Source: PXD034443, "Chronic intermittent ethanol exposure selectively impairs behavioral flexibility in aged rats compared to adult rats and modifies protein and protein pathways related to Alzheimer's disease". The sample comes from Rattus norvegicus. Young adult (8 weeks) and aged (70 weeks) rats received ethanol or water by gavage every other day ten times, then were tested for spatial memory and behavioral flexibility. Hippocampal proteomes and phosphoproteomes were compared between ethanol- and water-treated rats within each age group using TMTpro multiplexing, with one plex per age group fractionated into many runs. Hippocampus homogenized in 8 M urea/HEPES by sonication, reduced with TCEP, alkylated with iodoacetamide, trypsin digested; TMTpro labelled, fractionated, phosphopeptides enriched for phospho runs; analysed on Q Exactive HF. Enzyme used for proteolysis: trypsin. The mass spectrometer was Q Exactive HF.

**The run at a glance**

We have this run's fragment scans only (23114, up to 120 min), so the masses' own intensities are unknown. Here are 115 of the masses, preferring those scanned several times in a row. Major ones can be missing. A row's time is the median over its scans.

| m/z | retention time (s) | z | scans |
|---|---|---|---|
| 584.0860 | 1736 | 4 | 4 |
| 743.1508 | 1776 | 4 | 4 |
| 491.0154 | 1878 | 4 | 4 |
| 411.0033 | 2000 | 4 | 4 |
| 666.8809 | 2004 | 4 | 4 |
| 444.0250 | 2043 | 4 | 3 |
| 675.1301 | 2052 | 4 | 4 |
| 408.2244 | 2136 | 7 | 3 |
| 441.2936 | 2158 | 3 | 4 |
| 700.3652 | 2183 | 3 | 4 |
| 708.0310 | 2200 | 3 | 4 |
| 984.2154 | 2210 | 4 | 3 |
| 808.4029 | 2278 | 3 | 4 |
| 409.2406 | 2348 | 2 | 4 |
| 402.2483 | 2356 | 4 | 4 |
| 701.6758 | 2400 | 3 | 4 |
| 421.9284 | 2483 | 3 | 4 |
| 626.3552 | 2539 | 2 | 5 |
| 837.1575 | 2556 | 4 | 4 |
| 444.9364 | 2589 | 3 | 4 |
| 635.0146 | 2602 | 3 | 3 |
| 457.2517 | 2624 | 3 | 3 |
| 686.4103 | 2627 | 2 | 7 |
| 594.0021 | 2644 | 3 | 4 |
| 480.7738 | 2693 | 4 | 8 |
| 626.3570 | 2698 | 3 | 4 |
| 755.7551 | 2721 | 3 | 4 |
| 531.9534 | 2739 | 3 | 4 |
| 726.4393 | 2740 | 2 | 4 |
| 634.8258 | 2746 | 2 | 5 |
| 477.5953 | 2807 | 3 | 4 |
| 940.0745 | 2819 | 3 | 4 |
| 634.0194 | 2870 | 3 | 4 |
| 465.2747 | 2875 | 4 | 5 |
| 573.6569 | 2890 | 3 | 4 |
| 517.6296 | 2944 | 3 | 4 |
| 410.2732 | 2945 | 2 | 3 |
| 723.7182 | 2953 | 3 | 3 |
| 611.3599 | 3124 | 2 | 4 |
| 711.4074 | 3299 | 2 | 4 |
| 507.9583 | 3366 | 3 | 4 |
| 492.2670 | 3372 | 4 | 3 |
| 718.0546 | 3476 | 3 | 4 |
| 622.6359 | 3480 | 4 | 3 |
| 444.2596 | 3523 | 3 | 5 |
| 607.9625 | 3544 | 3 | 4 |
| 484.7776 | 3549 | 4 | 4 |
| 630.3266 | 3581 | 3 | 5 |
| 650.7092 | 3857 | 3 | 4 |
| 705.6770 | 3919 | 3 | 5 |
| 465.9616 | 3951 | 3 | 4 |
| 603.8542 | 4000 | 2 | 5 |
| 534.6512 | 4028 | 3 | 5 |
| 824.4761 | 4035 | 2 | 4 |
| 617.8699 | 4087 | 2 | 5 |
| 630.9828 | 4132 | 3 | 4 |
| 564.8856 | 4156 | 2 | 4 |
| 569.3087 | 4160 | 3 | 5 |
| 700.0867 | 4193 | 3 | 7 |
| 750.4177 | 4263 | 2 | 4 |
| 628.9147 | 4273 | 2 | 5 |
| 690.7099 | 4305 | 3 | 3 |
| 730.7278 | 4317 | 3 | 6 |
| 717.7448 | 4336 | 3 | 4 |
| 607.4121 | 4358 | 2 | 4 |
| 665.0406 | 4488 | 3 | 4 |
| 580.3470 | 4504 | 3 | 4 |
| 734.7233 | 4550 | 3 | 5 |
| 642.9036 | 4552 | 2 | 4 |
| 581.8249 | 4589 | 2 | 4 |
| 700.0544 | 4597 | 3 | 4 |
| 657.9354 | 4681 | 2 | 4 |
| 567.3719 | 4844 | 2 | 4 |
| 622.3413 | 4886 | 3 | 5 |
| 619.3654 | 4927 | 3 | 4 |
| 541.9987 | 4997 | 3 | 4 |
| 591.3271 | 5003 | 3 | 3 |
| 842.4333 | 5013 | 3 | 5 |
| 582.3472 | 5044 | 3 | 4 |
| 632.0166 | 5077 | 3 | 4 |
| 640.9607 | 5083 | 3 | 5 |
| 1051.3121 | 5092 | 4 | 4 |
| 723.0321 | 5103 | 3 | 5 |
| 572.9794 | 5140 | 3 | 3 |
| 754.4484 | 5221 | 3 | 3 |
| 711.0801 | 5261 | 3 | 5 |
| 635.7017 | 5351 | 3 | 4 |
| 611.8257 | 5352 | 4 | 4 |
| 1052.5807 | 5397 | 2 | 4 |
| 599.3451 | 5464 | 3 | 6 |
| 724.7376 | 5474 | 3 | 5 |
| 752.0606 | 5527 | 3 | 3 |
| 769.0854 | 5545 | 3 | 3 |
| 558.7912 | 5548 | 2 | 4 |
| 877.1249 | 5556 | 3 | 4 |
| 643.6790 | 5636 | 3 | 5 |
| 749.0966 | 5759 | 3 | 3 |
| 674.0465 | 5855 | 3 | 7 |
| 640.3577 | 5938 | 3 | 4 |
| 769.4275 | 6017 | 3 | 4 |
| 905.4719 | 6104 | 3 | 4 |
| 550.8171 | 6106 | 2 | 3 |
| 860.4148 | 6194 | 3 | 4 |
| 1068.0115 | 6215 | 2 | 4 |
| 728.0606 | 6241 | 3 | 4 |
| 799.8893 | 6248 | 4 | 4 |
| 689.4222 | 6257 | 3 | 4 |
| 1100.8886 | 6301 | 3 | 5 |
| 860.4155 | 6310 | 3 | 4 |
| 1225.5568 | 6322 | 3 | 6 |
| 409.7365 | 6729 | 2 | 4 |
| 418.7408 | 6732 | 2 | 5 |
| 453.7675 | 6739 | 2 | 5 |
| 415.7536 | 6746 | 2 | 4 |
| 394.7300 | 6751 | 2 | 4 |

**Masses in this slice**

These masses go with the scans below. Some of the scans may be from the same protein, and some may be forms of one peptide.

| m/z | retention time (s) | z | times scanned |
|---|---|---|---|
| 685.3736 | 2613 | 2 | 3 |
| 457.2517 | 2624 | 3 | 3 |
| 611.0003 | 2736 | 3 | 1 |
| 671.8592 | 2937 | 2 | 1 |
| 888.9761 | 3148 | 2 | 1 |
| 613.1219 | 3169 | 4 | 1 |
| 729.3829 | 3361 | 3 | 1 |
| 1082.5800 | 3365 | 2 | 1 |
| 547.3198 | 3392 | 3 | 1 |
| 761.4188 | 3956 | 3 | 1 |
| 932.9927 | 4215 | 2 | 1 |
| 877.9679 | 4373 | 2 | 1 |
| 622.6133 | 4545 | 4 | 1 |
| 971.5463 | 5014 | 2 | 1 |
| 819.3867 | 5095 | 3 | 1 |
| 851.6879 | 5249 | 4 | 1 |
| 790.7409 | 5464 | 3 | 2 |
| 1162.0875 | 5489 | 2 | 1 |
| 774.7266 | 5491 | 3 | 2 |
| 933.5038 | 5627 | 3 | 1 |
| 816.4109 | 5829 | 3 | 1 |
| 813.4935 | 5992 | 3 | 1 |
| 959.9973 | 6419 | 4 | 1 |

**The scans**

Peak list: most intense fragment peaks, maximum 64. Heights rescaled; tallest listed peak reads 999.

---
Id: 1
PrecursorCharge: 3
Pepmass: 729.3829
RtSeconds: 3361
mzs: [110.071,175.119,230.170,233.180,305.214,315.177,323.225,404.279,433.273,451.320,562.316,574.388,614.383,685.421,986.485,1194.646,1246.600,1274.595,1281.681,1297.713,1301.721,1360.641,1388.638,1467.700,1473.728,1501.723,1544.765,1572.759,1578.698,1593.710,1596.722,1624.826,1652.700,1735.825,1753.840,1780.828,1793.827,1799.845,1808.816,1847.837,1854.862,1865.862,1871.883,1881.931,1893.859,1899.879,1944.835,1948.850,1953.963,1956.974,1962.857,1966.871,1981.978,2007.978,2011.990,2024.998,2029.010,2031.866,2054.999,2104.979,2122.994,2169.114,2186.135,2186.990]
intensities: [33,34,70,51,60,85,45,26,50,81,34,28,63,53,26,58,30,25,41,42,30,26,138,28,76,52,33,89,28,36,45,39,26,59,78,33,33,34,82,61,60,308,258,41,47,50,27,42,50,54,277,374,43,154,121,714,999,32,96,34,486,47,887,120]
Explained peaks: -
Best match: no peptide assigned

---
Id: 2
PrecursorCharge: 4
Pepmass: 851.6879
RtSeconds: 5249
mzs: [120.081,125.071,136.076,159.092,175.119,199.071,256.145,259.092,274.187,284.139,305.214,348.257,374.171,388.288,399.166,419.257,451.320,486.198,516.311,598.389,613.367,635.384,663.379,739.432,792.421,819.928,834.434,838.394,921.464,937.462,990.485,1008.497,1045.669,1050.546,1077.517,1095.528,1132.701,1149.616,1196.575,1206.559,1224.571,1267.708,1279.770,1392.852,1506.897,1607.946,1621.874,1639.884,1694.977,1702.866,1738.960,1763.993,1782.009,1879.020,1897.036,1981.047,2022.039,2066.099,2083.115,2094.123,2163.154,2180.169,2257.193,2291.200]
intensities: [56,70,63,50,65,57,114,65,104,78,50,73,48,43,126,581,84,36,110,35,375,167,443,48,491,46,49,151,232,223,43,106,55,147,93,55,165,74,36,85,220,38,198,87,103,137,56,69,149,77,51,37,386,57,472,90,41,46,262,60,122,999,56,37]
Explained peaks: y1+ at 175.119, y2+ at 274.187, y5+ at 613.367, y6+ at 1045.669, y7+ at 1132.701, y8+ at 1279.770, y9+ at 1392.852, y10+ at 1506.897, y11+ at 1607.946, y12+ at 1694.977, y13+ at 1782.009, y14+ at 1897.036, y15+ at 2083.115, y16+ at 2180.169, b1+ at 419.257, b2+ at 516.311, b3+ at 663.379, b4+ at 792.421, b5+ at 921.464, b6+ at 1008.497, b7+ at 1095.528, b8+ at 1224.571, y13-H2O+ at 1763.993, y14-H2O+ at 1879.020, y15-NH3+ at 2066.099, y16-NH3+ at 2163.154, y17-H2O+ at 2291.200, b6-H2O+ at 990.485, b7-H2O+ at 1077.517, b8-H2O+ at 1206.559, a3+ at 635.384, a8+ at 1196.575, int PW-CO at 256.145, int EE at 259.092, int PW at 284.139, int PFE at 374.171, int PWD at 399.166, int PWDS at 486.198, imm(F) at 120.081, imm(W) at 159.092, intact tag at 305.214
Best match: (tmtpro)-NPFEESSEPWDSSTNLFSK(tmtpro)PIEVR
Certainty: confident
From: Rab11 family-interacting protein 2 (Rab11fip2, A0A8I6A8W0)

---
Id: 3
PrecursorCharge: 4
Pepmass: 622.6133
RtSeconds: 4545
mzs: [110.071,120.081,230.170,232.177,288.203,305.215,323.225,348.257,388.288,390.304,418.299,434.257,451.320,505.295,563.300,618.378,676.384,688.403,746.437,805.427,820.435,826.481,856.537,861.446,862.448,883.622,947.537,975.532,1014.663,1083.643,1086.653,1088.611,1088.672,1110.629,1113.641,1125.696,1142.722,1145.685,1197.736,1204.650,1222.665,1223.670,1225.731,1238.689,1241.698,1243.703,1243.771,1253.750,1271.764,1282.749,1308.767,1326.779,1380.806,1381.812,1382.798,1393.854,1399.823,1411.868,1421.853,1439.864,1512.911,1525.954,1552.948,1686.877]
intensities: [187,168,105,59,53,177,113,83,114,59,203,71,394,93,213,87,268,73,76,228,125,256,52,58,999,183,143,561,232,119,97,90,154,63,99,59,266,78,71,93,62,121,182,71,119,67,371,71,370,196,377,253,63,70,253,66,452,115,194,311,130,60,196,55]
Explained peaks: y1+ at 451.320, y2+ at 883.622, y3+ at 1014.663, y4+ at 1142.722, y5+ at 1271.764, y6+ at 1399.823, y7+ at 1512.911, b1+ at 434.257, b2+ at 563.300, b3+ at 676.384, b4+ at 805.427, b5+ at 862.448, b6+ at 975.532, b7+ at 1088.611, y4-NH3+ at 1125.696, y5-H2O+ at 1253.750, y6-H2O+ at 1381.812, y6-NH3+ at 1382.798, a6+ at 947.537, intact tag at 305.215
Best match: (tmtpro)-EELEGLIQEQMK(tmtpro)K(tmtpro)
Certainty: confident
From: Beta-adducin (Add2, Q05764)

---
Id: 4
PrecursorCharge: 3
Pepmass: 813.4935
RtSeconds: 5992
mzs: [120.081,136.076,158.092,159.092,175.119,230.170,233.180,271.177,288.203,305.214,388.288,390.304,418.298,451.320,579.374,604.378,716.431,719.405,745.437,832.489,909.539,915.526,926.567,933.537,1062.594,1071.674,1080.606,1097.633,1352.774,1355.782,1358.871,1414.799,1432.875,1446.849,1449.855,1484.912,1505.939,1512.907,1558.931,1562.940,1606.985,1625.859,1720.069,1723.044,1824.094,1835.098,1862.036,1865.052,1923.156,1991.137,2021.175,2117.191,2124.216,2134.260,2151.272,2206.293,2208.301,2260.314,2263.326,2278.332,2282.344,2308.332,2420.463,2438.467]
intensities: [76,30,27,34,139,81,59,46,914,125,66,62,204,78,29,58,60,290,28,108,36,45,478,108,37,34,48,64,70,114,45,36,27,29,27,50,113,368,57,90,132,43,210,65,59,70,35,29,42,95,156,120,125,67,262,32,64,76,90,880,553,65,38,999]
Explained peaks: y1+ at 175.119, y2+ at 288.203, y6+ at 716.431, y8+ at 926.567, y9+ at 1358.871, y10+ at 1505.939, y11+ at 1606.985, y12+ at 1720.069, y13+ at 1835.098, y14+ at 2021.175, b1+ at 418.298, b2+ at 604.378, b3+ at 719.405, b4+ at 832.489, b5+ at 933.537, b6+ at 1080.606, b7+ at 1512.907, b9+ at 1723.044, b10+ at 1824.094, b11+ at 1923.156, b13+ at 2151.272, y1-NH3+ at 158.092, y2-NH3+ at 271.177, y8-NH3+ at 909.539, b5-H2O+ at 915.526, b6-H2O+ at 1062.594, b13-NH3+ at 2134.260, a1+ at 390.304, a7+ at 1484.912, p+ at 2438.467, imm(F) at 120.081, imm(W) at 159.092, intact tag at 305.214
Best match: (tmtpro)-LWDLTFK(tmtpro)PITVIDLR
Certainty: confident
From: Echinoderm microtubule-associated protein-like 5 (Eml5, Q6ED65)

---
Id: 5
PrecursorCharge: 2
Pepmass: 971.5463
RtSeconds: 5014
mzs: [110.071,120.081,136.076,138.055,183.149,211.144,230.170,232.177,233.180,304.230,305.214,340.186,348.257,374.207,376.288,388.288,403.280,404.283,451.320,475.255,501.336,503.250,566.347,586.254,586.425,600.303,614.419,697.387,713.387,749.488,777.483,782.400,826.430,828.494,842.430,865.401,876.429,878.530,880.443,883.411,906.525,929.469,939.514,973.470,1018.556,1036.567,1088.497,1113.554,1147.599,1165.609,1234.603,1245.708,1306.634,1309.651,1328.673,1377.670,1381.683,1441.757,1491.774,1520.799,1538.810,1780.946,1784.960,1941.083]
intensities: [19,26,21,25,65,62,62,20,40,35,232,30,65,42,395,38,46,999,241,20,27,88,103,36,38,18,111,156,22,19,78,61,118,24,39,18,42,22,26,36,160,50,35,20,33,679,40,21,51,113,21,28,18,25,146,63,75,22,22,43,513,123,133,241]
Explained peaks: y1+ at 451.320, y2+ at 566.347, y3+ at 697.387, y4+ at 826.430, y5+ at 939.514, y6+ at 1036.567, y7+ at 1165.609, y8+ at 1328.673, y9+ at 1441.757, y10+ at 1538.810, b1+ at 404.283, b2+ at 501.336, b3+ at 614.419, b4+ at 777.483, b5+ at 906.525, b8+ at 1245.708, b10+ at 1491.774, y6-H2O+ at 1018.556, y7-H2O+ at 1147.599, y10-H2O+ at 1520.799, a1+ at 376.288, a3+ at 586.425, a4+ at 749.488, a5+ at 878.530, int PI-CO at 183.149, int PI at 211.144, int EPL at 340.186, int PIY at 374.207, int PIYE at 503.250, int PLEMD at 586.254, int PIYEP at 600.303, int PIYEPL at 713.387, imm(Y) at 136.076, intact tag at 305.214
Best match: (tmtpro)-VPIYEPLEMDK(tmtpro)
Certainty: confident
From: 5'-nucleotidase (Nt5e, P21588)

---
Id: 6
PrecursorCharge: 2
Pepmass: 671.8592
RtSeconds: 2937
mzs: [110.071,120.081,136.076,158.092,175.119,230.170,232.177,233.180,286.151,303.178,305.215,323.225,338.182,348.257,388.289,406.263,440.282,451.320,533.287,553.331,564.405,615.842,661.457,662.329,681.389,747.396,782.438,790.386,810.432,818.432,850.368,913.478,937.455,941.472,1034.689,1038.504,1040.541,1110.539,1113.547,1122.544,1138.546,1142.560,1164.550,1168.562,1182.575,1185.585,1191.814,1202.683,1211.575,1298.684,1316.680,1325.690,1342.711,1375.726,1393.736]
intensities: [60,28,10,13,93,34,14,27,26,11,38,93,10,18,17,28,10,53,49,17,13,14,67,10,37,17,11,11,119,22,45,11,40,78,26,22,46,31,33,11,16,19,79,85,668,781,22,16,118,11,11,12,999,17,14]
Explained peaks: y1+ at 175.119, y2+ at 303.178, y4+ at 533.287, y5+ at 662.329, y6+ at 790.386, y7+ at 937.455, b1+ at 406.263, b2+ at 553.331, b3+ at 681.389, b4+ at 810.432, b5+ at 941.472, b6+ at 1040.541, y1-NH3+ at 158.092, y2-NH3+ at 286.151, a4+ at 782.438, a5+ at 913.478, p+ at 1342.711, imm(F) at 120.081, intact tag at 305.215
Best match: (tmtpro)-TFQEMVQR
Certainty: fairly confident
From: Anaphase-promoting complex subunit 2 (Anapc2, F7EWF8)

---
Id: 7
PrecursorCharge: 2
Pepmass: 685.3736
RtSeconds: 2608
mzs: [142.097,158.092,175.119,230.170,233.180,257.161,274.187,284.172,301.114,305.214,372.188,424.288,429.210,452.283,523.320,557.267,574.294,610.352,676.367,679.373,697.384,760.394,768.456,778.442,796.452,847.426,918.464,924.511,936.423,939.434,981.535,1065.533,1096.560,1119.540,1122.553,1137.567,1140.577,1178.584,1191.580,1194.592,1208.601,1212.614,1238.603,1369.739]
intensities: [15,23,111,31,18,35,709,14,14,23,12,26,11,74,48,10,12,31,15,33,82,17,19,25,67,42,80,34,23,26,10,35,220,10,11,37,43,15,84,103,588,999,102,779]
Explained peaks: y1+ at 175.119, y2+ at 274.187, y5+ at 574.294, y7+ at 760.394, y8+ at 847.426, y9+ at 918.464, b1+ at 452.283, b2+ at 523.320, b3+ at 610.352, b4+ at 697.384, b5+ at 796.452, b6+ at 924.511, b7+ at 981.535, b8+ at 1096.560, y1-NH3+ at 158.092, y2-NH3+ at 257.161, y3-NH3+ at 372.188, y4-NH3+ at 429.210, y5-NH3+ at 557.267, b4-H2O+ at 679.373, b5-H2O+ at 778.442, a1+ at 424.288, a5+ at 768.456, p-H2O++ at 676.367, p+ at 1369.739, int QGD at 301.114, intact tag at 305.214
Best match: (tmtpro)-FASSVQGDVR
Certainty: confident
From: Ketimine reductase mu-crystallin (Crym, Q9QYU4)

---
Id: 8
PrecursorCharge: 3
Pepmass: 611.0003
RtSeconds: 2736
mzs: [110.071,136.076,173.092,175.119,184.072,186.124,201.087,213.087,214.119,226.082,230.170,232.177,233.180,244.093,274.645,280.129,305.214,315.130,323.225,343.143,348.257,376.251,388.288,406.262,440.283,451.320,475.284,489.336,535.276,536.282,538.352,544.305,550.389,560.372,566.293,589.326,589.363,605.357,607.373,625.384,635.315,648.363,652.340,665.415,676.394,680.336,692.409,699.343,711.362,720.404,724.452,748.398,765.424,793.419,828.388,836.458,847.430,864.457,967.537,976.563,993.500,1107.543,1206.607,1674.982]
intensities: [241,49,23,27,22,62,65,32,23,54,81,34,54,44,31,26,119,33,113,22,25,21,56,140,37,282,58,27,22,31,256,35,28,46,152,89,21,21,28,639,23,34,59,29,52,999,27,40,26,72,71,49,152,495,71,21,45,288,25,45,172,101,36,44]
Explained peaks: y1+ at 451.320, y2+ at 538.352, y3+ at 625.384, y4+ at 724.452, y6+ at 967.537, b1+ at 406.262, b2+ at 566.293, b3+ at 680.336, b4+ at 793.419, b5+ at 864.457, b6+ at 993.500, b7+ at 1107.543, b8+ at 1206.607, y3-H2O+ at 607.373, b5-NH3+ at 847.430, a3+ at 652.340, a4+ at 765.424, a5+ at 836.458, int AE-CO at 173.092, int NV-CO at 186.124, int AE at 201.087, int NV at 214.119, int EN-H2O at 226.082, int EN at 244.093, int AEN at 315.130, intact tag at 305.214
Best match: (tmtpro)-TC(cam)NLAENVSSK(tmtpro)
Certainty: confident
From: Conserved oligomeric Golgi complex subunit 4 (Cog4, A6IZ72)

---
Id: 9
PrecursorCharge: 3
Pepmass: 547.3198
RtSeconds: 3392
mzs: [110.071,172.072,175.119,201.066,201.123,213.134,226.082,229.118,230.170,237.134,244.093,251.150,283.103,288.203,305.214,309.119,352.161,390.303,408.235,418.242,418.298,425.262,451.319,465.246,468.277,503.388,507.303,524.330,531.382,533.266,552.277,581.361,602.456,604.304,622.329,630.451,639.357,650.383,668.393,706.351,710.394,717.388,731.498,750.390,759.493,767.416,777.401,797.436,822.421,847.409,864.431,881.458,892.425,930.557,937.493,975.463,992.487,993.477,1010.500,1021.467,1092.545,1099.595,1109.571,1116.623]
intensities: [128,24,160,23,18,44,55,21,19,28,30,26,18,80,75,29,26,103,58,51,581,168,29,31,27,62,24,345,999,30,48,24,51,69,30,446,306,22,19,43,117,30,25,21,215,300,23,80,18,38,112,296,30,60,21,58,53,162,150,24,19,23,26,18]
Explained peaks: y1+ at 175.119, y2+ at 288.203, y3+ at 425.262, y3++ at 213.134, y4+ at 524.330, y5+ at 639.357, y6+ at 710.394, y7+ at 767.416, y8+ at 881.458, y9+ at 1010.500, y10+ at 1109.571, b1+ at 418.298, b2+ at 531.382, b3+ at 630.451, b4+ at 759.493, b6+ at 930.557, b8+ at 1116.623, y3-NH3+ at 408.235, y4-NH3+ at 507.303, y5-NH3+ at 622.329, y7-NH3+ at 750.390, y8-NH3+ at 864.431, y9-H2O+ at 992.487, y9-NH3+ at 993.477, y10-NH3+ at 1092.545, b8-NH3+ at 1099.595, a1+ at 390.303, a2+ at 503.388, a3+ at 602.456, a4+ at 731.498, int NG at 172.072, int VE-CO at 201.123, int EN-H2O at 226.082, int VE at 229.118, int VH at 237.134, int EN at 244.093, int HL at 251.150, int DVH at 352.161, int DVHL at 465.246, imm(H) at 110.071, intact tag at 305.214
Best match: (tmtpro)-LLVENGADVHLR
Certainty: confident
From: Transient receptor potential cation channel subfamily V member 2 (Trpv2, Q9WUD2)

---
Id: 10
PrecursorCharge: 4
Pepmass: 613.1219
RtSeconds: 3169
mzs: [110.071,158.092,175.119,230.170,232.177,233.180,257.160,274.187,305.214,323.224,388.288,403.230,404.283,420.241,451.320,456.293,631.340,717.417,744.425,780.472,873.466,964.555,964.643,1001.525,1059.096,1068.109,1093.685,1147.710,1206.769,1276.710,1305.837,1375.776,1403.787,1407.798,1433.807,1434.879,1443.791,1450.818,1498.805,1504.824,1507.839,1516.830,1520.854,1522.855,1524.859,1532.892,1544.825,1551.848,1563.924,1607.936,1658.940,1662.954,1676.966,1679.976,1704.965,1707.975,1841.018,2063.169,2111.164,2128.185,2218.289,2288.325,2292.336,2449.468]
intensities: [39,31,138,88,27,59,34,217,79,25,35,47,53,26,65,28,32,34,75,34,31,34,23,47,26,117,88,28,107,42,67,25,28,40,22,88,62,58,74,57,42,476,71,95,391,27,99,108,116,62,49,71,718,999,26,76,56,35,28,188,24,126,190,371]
Explained peaks: -
Best match: no peptide assigned

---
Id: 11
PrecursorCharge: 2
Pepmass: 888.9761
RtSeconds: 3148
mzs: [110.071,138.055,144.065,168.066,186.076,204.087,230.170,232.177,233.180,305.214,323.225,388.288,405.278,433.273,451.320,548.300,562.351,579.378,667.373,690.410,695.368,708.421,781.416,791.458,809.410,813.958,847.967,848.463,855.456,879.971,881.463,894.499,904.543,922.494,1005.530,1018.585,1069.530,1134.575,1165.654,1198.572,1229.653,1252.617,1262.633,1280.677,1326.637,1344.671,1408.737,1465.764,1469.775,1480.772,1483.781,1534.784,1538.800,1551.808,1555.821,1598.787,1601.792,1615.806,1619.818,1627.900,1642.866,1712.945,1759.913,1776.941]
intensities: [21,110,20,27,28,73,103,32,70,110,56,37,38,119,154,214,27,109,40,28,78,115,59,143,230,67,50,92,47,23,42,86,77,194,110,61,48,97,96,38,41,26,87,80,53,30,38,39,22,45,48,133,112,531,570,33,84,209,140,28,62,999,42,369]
Explained peaks: y1+ at 451.320, y2+ at 579.378, y3+ at 708.421, y4+ at 855.456, y7+ at 1229.653, y8+ at 1344.671, b1+ at 433.273, b2+ at 548.300, b3+ at 695.368, b4+ at 809.410, b5+ at 922.494, b6+ at 1069.530, b7+ at 1198.572, b8+ at 1326.637, y2-NH3+ at 562.351, y3-H2O+ at 690.410, y4-CH4SO+ at 791.458, y5-CH4SO+ at 904.543, y6-CH4SO+ at 1018.585, y7-CH4SO+ at 1165.654, y8-CH4SO+ at 1280.677, b6-CH4SO+ at 1005.530, b7-CH4SO+ at 1134.575, b8-CH4SO+ at 1262.633, a1+ at 405.278, a3+ at 667.373, a4+ at 781.416, a5+ at 894.499, p-H2O++ at 879.971, p+ at 1776.941, intact tag at 305.214
Best match: (tmtpro)-QDFNLM(ox)EQK(tmtpro)
Certainty: confident
From: Beta-adducin (Add2, Q05764)

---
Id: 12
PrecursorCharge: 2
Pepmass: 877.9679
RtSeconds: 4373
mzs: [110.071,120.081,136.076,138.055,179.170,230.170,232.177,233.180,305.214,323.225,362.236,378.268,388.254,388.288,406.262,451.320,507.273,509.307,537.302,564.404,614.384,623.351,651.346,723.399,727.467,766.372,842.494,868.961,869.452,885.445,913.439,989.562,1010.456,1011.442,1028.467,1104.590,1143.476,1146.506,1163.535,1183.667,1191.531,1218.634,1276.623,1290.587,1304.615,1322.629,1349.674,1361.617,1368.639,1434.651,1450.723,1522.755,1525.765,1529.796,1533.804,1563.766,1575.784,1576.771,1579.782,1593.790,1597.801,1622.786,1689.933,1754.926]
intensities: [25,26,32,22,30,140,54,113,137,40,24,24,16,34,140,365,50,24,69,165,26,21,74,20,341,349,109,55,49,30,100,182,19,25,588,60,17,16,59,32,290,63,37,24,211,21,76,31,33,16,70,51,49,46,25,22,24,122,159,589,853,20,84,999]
Explained peaks: y1+ at 451.320, y2+ at 564.404, y3+ at 727.467, y4+ at 842.494, y5+ at 989.562, y6+ at 1104.590, y7+ at 1218.634, y8+ at 1349.674, b1+ at 406.262, b2+ at 537.302, b3+ at 651.346, b4+ at 766.372, b5+ at 913.439, b6+ at 1028.467, b7+ at 1191.531, b8+ at 1304.615, b6-H2O+ at 1010.456, b6-NH3+ at 1011.442, a1+ at 378.268, a2+ at 509.307, a3+ at 623.351, a5+ at 885.445, a7+ at 1163.535, a8+ at 1276.623, p-H2O++ at 868.961, p-NH3++ at 869.452, p+ at 1754.926, imm(F) at 120.081, imm(Y) at 136.076, intact tag at 305.214
Best match: (tmtpro)-TMNDFDYLK(tmtpro)
Certainty: confident
From: RAC-beta serine/threonine-protein kinase (Akt2, P47197) (or a close relative)

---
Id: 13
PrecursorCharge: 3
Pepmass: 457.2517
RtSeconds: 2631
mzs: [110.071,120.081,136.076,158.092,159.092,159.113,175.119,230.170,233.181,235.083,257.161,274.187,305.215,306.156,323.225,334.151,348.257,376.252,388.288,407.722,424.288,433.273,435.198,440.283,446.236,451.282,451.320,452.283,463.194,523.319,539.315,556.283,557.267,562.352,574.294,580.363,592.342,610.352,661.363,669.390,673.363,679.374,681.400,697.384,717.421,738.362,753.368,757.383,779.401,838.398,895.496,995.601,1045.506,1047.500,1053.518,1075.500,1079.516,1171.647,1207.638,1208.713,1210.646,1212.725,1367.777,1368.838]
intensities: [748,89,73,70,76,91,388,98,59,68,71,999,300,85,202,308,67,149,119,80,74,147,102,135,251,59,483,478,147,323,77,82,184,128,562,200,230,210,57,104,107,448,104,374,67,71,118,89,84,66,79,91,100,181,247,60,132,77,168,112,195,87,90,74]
The same neutral mass as scan 7, in a different charge state and at about the same time. Recurring here: scan 7's b1+, b2+, b3+, b4+, y1+, y2+ and y5+.
Explained peaks: y1+ at 175.119, y2+ at 274.187, y4+ at 446.236, y5+ at 574.294, y6+ at 673.363, b1+ at 452.283, b2+ at 523.319, b3+ at 610.352, b4+ at 697.384, y1-NH3+ at 158.092, y2-NH3+ at 257.161, y5-H2O+ at 556.283, y5-NH3+ at 557.267, b3-H2O+ at 592.342, b4-H2O+ at 679.374, a1+ at 424.288, a4+ at 669.390, imm(F) at 120.081, intact tag at 305.215
Best match: (tmtpro)-FASSVQGDVR
Certainty: confident
From: Ketimine reductase mu-crystallin (Crym, Q9QYU4)

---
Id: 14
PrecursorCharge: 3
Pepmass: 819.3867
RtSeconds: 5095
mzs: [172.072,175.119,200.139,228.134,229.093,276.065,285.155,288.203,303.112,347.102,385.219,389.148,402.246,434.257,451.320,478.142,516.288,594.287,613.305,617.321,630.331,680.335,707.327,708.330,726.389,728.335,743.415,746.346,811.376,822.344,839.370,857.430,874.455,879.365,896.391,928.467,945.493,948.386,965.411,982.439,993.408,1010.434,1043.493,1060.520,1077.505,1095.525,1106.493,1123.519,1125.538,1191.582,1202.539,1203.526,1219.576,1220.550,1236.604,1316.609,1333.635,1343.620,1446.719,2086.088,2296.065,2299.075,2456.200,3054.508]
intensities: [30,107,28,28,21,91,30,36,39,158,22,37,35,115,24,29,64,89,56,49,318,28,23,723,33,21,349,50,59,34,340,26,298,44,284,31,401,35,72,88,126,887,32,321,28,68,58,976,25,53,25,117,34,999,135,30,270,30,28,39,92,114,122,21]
Explained peaks: y1+ at 175.119, y2+ at 288.203, y3+ at 402.246, y4+ at 516.288, y5+ at 630.331, y6+ at 743.415, y7+ at 874.455, y8+ at 945.493, y9+ at 1060.520, y10+ at 1220.550, y11+ at 1333.635, y12+ at 1446.719, b1+ at 434.257, b2+ at 594.287, b3+ at 708.330, b4+ at 839.370, b5+ at 896.391, b6+ at 1010.434, b7+ at 1123.519, b8+ at 1236.604, y3-NH3+ at 385.219, y5-NH3+ at 613.305, y6-NH3+ at 726.389, y7-NH3+ at 857.430, y8-NH3+ at 928.467, y9-NH3+ at 1043.493, y10-H2O+ at 1202.539, y10-NH3+ at 1203.526, y11-NH3+ at 1316.609, b4-NH3+ at 822.344, b5-NH3+ at 879.365, b6-NH3+ at 993.408, b7-NH3+ at 1106.493, b8-NH3+ at 1219.576, a3+ at 680.335, a4+ at 811.376, a6+ at 982.439, a7+ at 1095.525, int GN at 172.072, int NL-CO at 200.139, int NL at 228.134, int NN at 229.093, int C(cam)D at 276.065, int GNL at 285.155, int NMG at 303.112, int C(cam)DA at 347.102, int IC(cam)D at 389.148, int C(cam)DAM at 478.142
Best match: (tmtpro)-EC(cam)NMGNLIC(cam)DAMINNNLR
Certainty: confident
From: 5'-nucleotidase (Nt5e, P21588)

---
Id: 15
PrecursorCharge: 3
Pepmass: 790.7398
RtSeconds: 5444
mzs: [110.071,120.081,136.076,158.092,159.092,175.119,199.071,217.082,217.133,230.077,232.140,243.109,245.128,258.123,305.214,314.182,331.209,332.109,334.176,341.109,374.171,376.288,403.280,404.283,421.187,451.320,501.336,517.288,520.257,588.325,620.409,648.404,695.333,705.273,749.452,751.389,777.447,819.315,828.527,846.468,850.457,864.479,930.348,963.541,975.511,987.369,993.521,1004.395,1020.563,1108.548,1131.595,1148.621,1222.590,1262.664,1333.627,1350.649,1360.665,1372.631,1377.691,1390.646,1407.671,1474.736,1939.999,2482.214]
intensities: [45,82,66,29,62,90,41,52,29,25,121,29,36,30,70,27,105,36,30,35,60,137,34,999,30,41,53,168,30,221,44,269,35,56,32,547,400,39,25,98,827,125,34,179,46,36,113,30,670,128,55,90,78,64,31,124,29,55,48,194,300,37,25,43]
Explained peaks: y1+ at 175.119, y2+ at 232.140, y3+ at 331.209, y4+ at 517.288, y5+ at 588.325, y6+ at 751.389, y7+ at 850.457, y8+ at 963.541, y9+ at 1020.563, y10+ at 1148.621, y11+ at 1262.664, y12+ at 1377.691, b1+ at 404.283, b2+ at 501.336, b3+ at 648.404, b4+ at 777.447, b5+ at 864.479, b6+ at 993.521, b7+ at 1108.548, b8+ at 1222.590, b9+ at 1350.649, b10+ at 1407.671, y1-NH3+ at 158.092, y3-NH3+ at 314.182, y10-NH3+ at 1131.595, y12-NH3+ at 1360.665, b5-H2O+ at 846.468, b6-H2O+ at 975.511, b9-NH3+ at 1333.627, b10-NH3+ at 1390.646, a1+ at 376.288, a3+ at 620.409, a4+ at 749.452, int ES-H2O at 199.071, int ES at 217.082, int PF-CO at 217.133, int DN at 230.077, int NQ at 243.109, int PF at 245.128, int AW at 258.123, int SED at 332.109, int VYA at 334.176, int PFE at 374.171, int YAW at 421.187, int VYAW at 520.257, int PFESED at 705.273, imm(F) at 120.081, imm(Y) at 136.076, imm(W) at 159.092, intact tag at 305.214
Best match: (tmtpro)-VPFESEDNQGIVYAWVGR
Certainty: confident
From: Protein flightless-1 homolog (Flii, Q5RKI5)

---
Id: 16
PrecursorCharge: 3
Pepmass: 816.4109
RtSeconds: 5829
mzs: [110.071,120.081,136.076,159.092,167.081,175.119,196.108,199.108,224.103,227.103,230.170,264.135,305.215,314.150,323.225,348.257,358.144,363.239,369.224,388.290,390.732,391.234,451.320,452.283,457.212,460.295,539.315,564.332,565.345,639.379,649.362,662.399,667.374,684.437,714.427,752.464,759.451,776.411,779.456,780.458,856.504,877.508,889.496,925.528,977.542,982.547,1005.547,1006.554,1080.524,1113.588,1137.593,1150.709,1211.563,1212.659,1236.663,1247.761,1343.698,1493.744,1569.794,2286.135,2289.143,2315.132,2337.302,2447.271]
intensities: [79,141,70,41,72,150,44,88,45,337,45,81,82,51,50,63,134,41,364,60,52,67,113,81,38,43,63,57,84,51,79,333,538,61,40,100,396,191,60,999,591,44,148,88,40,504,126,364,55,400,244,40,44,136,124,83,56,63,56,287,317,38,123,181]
Explained peaks: y1+ at 175.119, y3+ at 369.224, y5+ at 565.345, y6+ at 662.399, y7+ at 759.451, y8+ at 856.504, y10+ at 1080.524, y11+ at 1211.563, b1+ at 452.283, b2+ at 539.315, b3+ at 667.374, b4+ at 780.458, b5+ at 877.508, b6+ at 1006.554, b7+ at 1137.593, b8+ at 1236.663, y9-H3PO4+ at 925.528, y10-H3PO4+ at 982.547, y11-H3PO4+ at 1113.588, y12-H3PO4+ at 1212.659, y13-H3PO4+ at 1343.698, y15-H3PO4+ at 1569.794, b3-H2O+ at 649.362, b11-H3PO4+ at 1493.744, a3+ at 639.379, a4+ at 752.464, int PE-CO at 199.108, int PE at 227.103, int PEM at 358.144, int PPPV at 391.234, int PEMV at 457.212, imm(F) at 120.081, intact tag at 305.215
Best match: (tmtpro)-FSQLPEMVMGS(ph)PPPPVPPR
Certainty: confident
From: RIKEN cDNA D430041D05 gene like (G2, A0A8I6GJS5)

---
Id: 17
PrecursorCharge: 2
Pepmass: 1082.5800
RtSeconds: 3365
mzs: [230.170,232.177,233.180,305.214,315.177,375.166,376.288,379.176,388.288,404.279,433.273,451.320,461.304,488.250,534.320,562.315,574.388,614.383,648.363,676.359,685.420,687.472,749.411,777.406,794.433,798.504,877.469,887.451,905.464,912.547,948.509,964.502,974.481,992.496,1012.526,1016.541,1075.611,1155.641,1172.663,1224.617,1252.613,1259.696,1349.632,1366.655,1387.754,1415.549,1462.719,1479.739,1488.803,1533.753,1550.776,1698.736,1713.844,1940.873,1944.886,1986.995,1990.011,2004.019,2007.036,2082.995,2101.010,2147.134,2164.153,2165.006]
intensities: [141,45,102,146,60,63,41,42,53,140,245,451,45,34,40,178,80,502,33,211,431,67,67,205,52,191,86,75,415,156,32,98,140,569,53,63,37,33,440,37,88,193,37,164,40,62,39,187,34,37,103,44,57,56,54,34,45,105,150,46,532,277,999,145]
Explained peaks: y1+ at 451.320, y2+ at 614.383, y3+ at 685.420, y4+ at 798.504, y5+ at 912.547, y6+ at 1075.611, y7+ at 1172.663, y8+ at 1259.696, y9+ at 1387.754, y10+ at 1488.803, b1+ at 433.273, b2+ at 562.315, b3+ at 676.359, b4+ at 777.406, b5+ at 905.464, b6+ at 992.496, b8+ at 1252.613, b9+ at 1366.655, b10+ at 1479.739, b11+ at 1550.776, b12+ at 1713.844, y7-NH3+ at 1155.641, b5-H2O+ at 887.451, b6-H2O+ at 974.481, b9-NH3+ at 1349.632, b10-NH3+ at 1462.719, b11-NH3+ at 1533.753, a2+ at 534.320, a3+ at 648.363, a4+ at 749.411, a5+ at 877.469, a6+ at 964.502, a8+ at 1224.617, p+ at 2164.153, int PYN at 375.166, int PYNL at 488.250, intact tag at 305.214
Best match: (tmtpro)-QENTQSPYNLAYK(tmtpro)
Certainty: confident
From: Renin receptor (Atp6ap2, Q6AXS4)

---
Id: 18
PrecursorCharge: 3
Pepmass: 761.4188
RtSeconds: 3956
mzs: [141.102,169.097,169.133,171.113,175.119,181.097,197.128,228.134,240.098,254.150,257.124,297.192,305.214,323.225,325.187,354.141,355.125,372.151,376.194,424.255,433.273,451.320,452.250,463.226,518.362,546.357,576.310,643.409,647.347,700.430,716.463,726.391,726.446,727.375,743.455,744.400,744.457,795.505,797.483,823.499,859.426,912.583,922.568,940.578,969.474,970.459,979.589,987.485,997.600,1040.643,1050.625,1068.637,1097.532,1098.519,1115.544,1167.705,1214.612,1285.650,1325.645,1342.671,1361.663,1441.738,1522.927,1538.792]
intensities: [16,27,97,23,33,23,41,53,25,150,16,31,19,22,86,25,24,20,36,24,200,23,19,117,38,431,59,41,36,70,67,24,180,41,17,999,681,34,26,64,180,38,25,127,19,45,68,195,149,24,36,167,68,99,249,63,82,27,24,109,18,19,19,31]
Explained peaks: y1+ at 175.119, y3+ at 376.194, y4+ at 463.226, y5+ at 576.310, y6+ at 647.347, y7+ at 744.400, y8+ at 859.426, y9+ at 987.485, y10+ at 1115.544, y11+ at 1214.612, y12+ at 1285.650, y13+ at 1342.671, y14+ at 1441.738, y15+ at 1538.792, b1+ at 433.273, b2+ at 546.357, b3+ at 643.409, b4+ at 744.457, b6+ at 940.578, b7+ at 997.600, b8+ at 1068.637, b9+ at 1167.705, y7-H2O+ at 726.391, y7-NH3+ at 727.375, y9-H2O+ at 969.474, y9-NH3+ at 970.459, y10-H2O+ at 1097.532, y10-NH3+ at 1098.519, y13-NH3+ at 1325.645, b4-H2O+ at 726.446, b5-H2O+ at 823.499, b6-H2O+ at 922.568, b7-H2O+ at 979.589, b8-H2O+ at 1050.625, a2+ at 518.362, a4+ at 716.463, a6+ at 912.583, a8+ at 1040.643, int PA-CO at 141.102, int PA at 169.097, int PV-CO at 169.133, int AV at 171.113, int PV at 197.128, int VQ at 228.134, int PVG at 254.150, int QQ at 257.124, int PVGA at 325.187, int QQD at 372.151, int PVGAV at 424.255, int PTPVG at 452.250, intact tag at 305.214
Best match: (tmtpro)-QLPTPVGAVQQDPALSSNR
Certainty: confident
From: Casein kinase I isoform gamma-3 (Csnk1g3, Q62763)

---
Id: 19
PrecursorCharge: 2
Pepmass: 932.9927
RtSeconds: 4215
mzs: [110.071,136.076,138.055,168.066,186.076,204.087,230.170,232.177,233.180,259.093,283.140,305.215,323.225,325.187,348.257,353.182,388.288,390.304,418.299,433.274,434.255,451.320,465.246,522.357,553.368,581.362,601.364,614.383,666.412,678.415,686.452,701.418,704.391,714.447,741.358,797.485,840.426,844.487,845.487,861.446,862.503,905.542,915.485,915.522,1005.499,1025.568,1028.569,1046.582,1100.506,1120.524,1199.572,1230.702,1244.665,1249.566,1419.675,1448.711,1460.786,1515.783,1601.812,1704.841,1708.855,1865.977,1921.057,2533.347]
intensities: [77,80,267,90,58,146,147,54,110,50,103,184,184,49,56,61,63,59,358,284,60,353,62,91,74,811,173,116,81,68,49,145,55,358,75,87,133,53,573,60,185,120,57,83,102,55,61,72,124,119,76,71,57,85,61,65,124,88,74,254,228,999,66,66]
Explained peaks: y1+ at 451.320, y3+ at 666.412, y6+ at 1025.568, b1+ at 465.246, b3+ at 741.358, b4+ at 840.426, b6+ at 1100.506, b7+ at 1199.572, intact tag at 305.215
Best match: (tmtpro)-C(cam)EFVMEVTNK(tmtpro)
Certainty: fairly confident
From: UTP--glucose-1-phosphate uridylyltransferase (Ugp2, A0A9K3Y8H8)
Probable second peptide in the scan: (tmtpro)-QPAIMPGQSYGLEDGSC(cam)SYK(tmtpro) (3+, m/z 932.80): b3+ at 601.364, y2+ at 614.383, y3+ at 701.418, b4+ at 714.447, b5+ at 845.487, y4+ at 861.446, y6+ at 1005.499, y7+ at 1120.524, y8+ at 1249.566, y10+ at 1419.675

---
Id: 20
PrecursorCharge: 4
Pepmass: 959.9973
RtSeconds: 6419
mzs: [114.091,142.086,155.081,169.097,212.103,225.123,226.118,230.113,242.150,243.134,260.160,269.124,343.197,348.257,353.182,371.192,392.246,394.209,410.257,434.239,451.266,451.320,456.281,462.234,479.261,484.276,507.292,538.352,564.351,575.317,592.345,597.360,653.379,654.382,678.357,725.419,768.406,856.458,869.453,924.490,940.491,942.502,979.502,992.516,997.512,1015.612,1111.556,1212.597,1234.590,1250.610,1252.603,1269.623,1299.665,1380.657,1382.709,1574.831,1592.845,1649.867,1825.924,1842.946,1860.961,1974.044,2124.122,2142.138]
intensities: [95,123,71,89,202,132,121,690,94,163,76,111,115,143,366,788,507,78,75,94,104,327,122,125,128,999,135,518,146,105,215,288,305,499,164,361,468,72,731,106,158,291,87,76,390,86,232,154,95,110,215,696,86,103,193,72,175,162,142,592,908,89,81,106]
Explained peaks: y1+ at 451.320, y2+ at 538.352, y3+ at 653.379, y4+ at 768.406, y5+ at 869.453, y6+ at 940.491, y7+ at 997.512, y8+ at 1111.556, y9+ at 1212.597, y10+ at 1269.623, y11+ at 1382.709, y13+ at 1592.845, y14+ at 1649.867, y16+ at 1860.961, y17+ at 1974.044, y19+ at 2142.138, b1+ at 142.086, b2+ at 243.134, b3+ at 371.192, b4+ at 484.276, b5+ at 597.360, b6+ at 654.382, b7+ at 725.419, b8+ at 856.458, b12+ at 1299.665, y6-NH3++ at 462.234, y7-H2O+ at 979.502, y10-NH3+ at 1252.603, y13-H2O+ at 1574.831, y16-H2O+ at 1842.946, y19-H2O+ at 2124.122, b2-H2O+ at 225.123, b3-H2O+ at 353.182, a1+ at 114.091, a3+ at 343.197, a4+ at 456.281, int GP at 155.081, int PA at 169.097, int PN at 212.103, int GPA at 226.118, int TQ at 230.113, int QI at 242.150, int PNG at 269.124, int PAGPA at 394.209, int PNGPL at 479.261, int PAGPAL at 507.292, int PNGPLL at 592.345
Best match: (ac)-VTQILGAMESQVGGGPAGPALPNGPLLGTNGATDDSK(tmtpro)
Certainty: confident
From: ELAV-like protein (Elavl3, A0A8I6ATM0)

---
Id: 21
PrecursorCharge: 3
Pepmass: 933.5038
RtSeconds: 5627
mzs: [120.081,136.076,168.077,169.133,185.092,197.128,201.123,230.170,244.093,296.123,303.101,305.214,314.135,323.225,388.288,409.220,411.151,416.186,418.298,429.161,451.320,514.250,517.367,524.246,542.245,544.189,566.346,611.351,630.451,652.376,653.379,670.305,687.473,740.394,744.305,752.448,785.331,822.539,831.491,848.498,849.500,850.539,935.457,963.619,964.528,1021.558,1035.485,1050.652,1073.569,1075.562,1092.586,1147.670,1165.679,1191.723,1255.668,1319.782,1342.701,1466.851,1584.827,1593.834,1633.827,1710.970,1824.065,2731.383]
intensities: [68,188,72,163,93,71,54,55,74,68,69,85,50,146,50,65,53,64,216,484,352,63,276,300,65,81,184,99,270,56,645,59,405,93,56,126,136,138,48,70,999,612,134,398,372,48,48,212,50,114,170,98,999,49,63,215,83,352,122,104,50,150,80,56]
Explained peaks: y1+ at 451.320, y2+ at 566.346, y3+ at 653.379, y4+ at 752.448, y5+ at 849.500, y6+ at 964.528, y7+ at 1092.586, y12+ at 1633.827, b1+ at 418.298, b2+ at 517.367, b3+ at 630.451, b4+ at 687.473, b5+ at 850.539, b6+ at 963.619, b7+ at 1050.652, b8+ at 1165.679, b12+ at 1593.834, y5-H2O+ at 831.491, y7-NH3+ at 1075.562, b8-H2O+ at 1147.670, a5+ at 822.539, int PV-CO at 169.133, int PS at 185.092, int PV at 197.128, int LS at 201.123, int QD at 244.093, int PSE-H2O at 296.123, int PSE at 314.135, int DPSE at 429.161, int PSEDI at 542.245, int PSEDIQ at 670.305, imm(Y) at 136.076, intact tag at 305.214
Best match: (tmtpro)-LVLGYLSDPSEDIQDPVSDK(tmtpro)
Certainty: confident
From: Phospholipase D1 (Pld1, P70496)

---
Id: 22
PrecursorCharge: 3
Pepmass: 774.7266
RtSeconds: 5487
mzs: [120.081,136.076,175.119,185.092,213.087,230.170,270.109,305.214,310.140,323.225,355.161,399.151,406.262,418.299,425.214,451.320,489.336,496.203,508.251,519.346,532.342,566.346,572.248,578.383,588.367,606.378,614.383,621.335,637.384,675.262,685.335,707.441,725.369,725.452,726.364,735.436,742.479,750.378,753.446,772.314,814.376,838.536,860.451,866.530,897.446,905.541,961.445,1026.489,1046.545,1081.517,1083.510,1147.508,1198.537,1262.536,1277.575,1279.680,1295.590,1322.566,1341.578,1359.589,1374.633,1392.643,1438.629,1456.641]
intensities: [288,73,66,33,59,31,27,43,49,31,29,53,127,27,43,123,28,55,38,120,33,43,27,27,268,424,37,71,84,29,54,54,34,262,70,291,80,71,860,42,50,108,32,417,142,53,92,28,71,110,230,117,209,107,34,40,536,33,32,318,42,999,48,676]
Explained peaks: y1+ at 175.119, y3+ at 425.214, y4+ at 572.248, y5+ at 685.335, y6+ at 814.376, y7+ at 961.445, y9+ at 1147.508, y10+ at 1262.536, y11+ at 1359.589, y12+ at 1456.641, b1+ at 406.262, b2+ at 519.346, b3+ at 606.378, b4+ at 753.446, b5+ at 866.530, y4-CH4SO+ at 508.251, y5-CH4SO+ at 621.335, y6-CH4SO+ at 750.378, y7-CH4SO+ at 897.446, y8-CH4SO+ at 1026.489, y9-CH4SO+ at 1083.510, y10-CH4SO+ at 1198.537, y11-CH4SO+ at 1295.590, y11-H2O+ at 1341.578, y12-CH4SO+ at 1392.643, y12-H2O+ at 1438.629, b3-H2O+ at 588.367, b4-H2O+ at 735.436, a3+ at 578.383, a4+ at 725.452, a5+ at 838.536, int PD-CO at 185.092, int PD at 213.087, int PDG at 270.109, int PPD at 310.140, int PDGE at 399.151, int PPDGE at 496.203, int PDGEFE at 675.262, imm(F) at 120.081, imm(Y) at 136.076, intact tag at 305.214
Best match: (tmtpro)-TISFIPPDGEFELM(ox)SYR
Certainty: confident
From: AP-1 complex subunit mu-1 (Ap1m1, Q32Q06)

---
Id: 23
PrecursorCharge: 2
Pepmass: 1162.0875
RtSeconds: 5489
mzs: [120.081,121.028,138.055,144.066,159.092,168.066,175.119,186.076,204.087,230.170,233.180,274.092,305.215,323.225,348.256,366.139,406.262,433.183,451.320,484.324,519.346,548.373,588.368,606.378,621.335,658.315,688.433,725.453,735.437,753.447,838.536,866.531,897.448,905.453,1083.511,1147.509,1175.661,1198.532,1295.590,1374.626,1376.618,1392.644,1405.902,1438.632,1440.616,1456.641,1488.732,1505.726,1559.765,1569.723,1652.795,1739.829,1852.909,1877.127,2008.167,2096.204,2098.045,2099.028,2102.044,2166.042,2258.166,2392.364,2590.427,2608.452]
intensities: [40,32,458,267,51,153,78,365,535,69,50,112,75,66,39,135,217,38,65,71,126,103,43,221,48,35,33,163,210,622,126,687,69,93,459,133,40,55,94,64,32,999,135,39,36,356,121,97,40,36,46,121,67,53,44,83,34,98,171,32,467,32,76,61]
Explained peaks: y1+ at 175.119, y9+ at 1147.509, y12+ at 1456.641, y13+ at 1569.723, b1+ at 406.262, b2+ at 519.346, b3+ at 606.378, b4+ at 753.447, b5+ at 866.531, b8+ at 1175.661, y5-CH4SO+ at 621.335, y7-CH4SO+ at 897.448, y9-CH4SO+ at 1083.511, y10-CH4SO+ at 1198.532, y11-CH4SO+ at 1295.590, y12-CH4SO+ at 1392.644, y12-H2O+ at 1438.632, y13-CH4SO+ at 1505.726, y14-CH4SO+ at 1652.795, y15-CH4SO+ at 1739.829, y16-CH4SO+ at 1852.909, b3-H2O+ at 588.368, b4-H2O+ at 735.437, a4+ at 725.453, a5+ at 838.536, imm(F) at 120.081, intact tag at 305.215
Best match: (tmtpro)-TISFIPPDGEFELM(ox)SYR isolated at M+1
Certainty: fairly confident
From: AP-1 complex subunit mu-1 (Ap1m1, Q32Q06)

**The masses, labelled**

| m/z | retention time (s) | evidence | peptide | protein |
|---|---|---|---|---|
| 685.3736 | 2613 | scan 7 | (tmtpro)-FASSVQGDVR | Crym |
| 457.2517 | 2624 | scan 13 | (tmtpro)-FASSVQGDVR | Crym |
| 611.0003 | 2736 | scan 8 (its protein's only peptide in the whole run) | (tmtpro)-TC(cam)NLAENVSSK(tmtpro) | Cog4 (rests on one peptide) |
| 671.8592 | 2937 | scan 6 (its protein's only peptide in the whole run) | (tmtpro)-TFQEMVQR | Anapc2 (rests on one peptide) |
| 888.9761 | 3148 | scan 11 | (tmtpro)-QDFNLM(ox)EQK(tmtpro) | Add2 |
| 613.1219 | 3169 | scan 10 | no label | - |
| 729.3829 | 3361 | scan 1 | no label | - |
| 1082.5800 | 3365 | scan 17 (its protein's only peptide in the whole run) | (tmtpro)-QENTQSPYNLAYK(tmtpro) | Atp6ap2 (rests on one peptide) |
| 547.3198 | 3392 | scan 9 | (tmtpro)-LLVENGADVHLR | Trpv2 |
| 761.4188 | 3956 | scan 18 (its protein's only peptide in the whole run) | (tmtpro)-QLPTPVGAVQQDPALSSNR | Csnk1g3 (rests on one peptide) |
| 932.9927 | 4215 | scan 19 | (tmtpro)-C(cam)EFVMEVTNK(tmtpro) | Ugp2 |
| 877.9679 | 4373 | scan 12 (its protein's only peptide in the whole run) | (tmtpro)-TMNDFDYLK(tmtpro) | Akt2 (or a close relative) (rests on one peptide) |
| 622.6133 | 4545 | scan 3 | (tmtpro)-EELEGLIQEQMK(tmtpro)K(tmtpro) | Add2 |
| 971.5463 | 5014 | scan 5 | (tmtpro)-VPIYEPLEMDK(tmtpro) | Nt5e |
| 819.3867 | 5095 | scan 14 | (tmtpro)-EC(cam)NMGNLIC(cam)DAMINNNLR | Nt5e |
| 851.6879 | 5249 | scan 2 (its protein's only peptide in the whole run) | (tmtpro)-NPFEESSEPWDSSTNLFSK(tmtpro)PIEVR | Rab11fip2 (rests on one peptide) |
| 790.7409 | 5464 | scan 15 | (tmtpro)-VPFESEDNQGIVYAWVGR | Flii |
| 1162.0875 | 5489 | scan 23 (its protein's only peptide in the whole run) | (tmtpro)-TISFIPPDGEFELM(ox)SYR isolated at M+1 | Ap1m1 (rests on one peptide) |
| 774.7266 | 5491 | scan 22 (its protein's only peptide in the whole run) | (tmtpro)-TISFIPPDGEFELM(ox)SYR | Ap1m1 (rests on one peptide) |
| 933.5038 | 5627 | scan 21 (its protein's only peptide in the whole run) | (tmtpro)-LVLGYLSDPSEDIQDPVSDK(tmtpro) | Pld1 (rests on one peptide) |
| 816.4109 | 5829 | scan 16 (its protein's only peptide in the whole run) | (tmtpro)-FSQLPEMVMGS(ph)PPPPVPPR | RIKEN cDNA D430041D05 gene like (A0A8I6GJS5) (rests on one peptide) |
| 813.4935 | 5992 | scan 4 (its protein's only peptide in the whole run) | (tmtpro)-LWDLTFK(tmtpro)PITVIDLR | Eml5 (rests on one peptide) |
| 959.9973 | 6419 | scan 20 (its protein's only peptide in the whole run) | (ac)-VTQILGAMESQVGGGPAGPALPNGPLLGTNGATDDSK(tmtpro) | Elavl3 (rests on one peptide) |

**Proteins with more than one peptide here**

- Scans 3 and 11: 2 peptides of Beta-adducin (Add2, Q05764). These scans cover residues 43-51 and 65-77 of its 725 residues.
- Scans 5 and 14: 2 peptides of 5'-nucleotidase (Nt5e, P21588). These scans cover residues 359-376 and 483-493 of its 576 residues.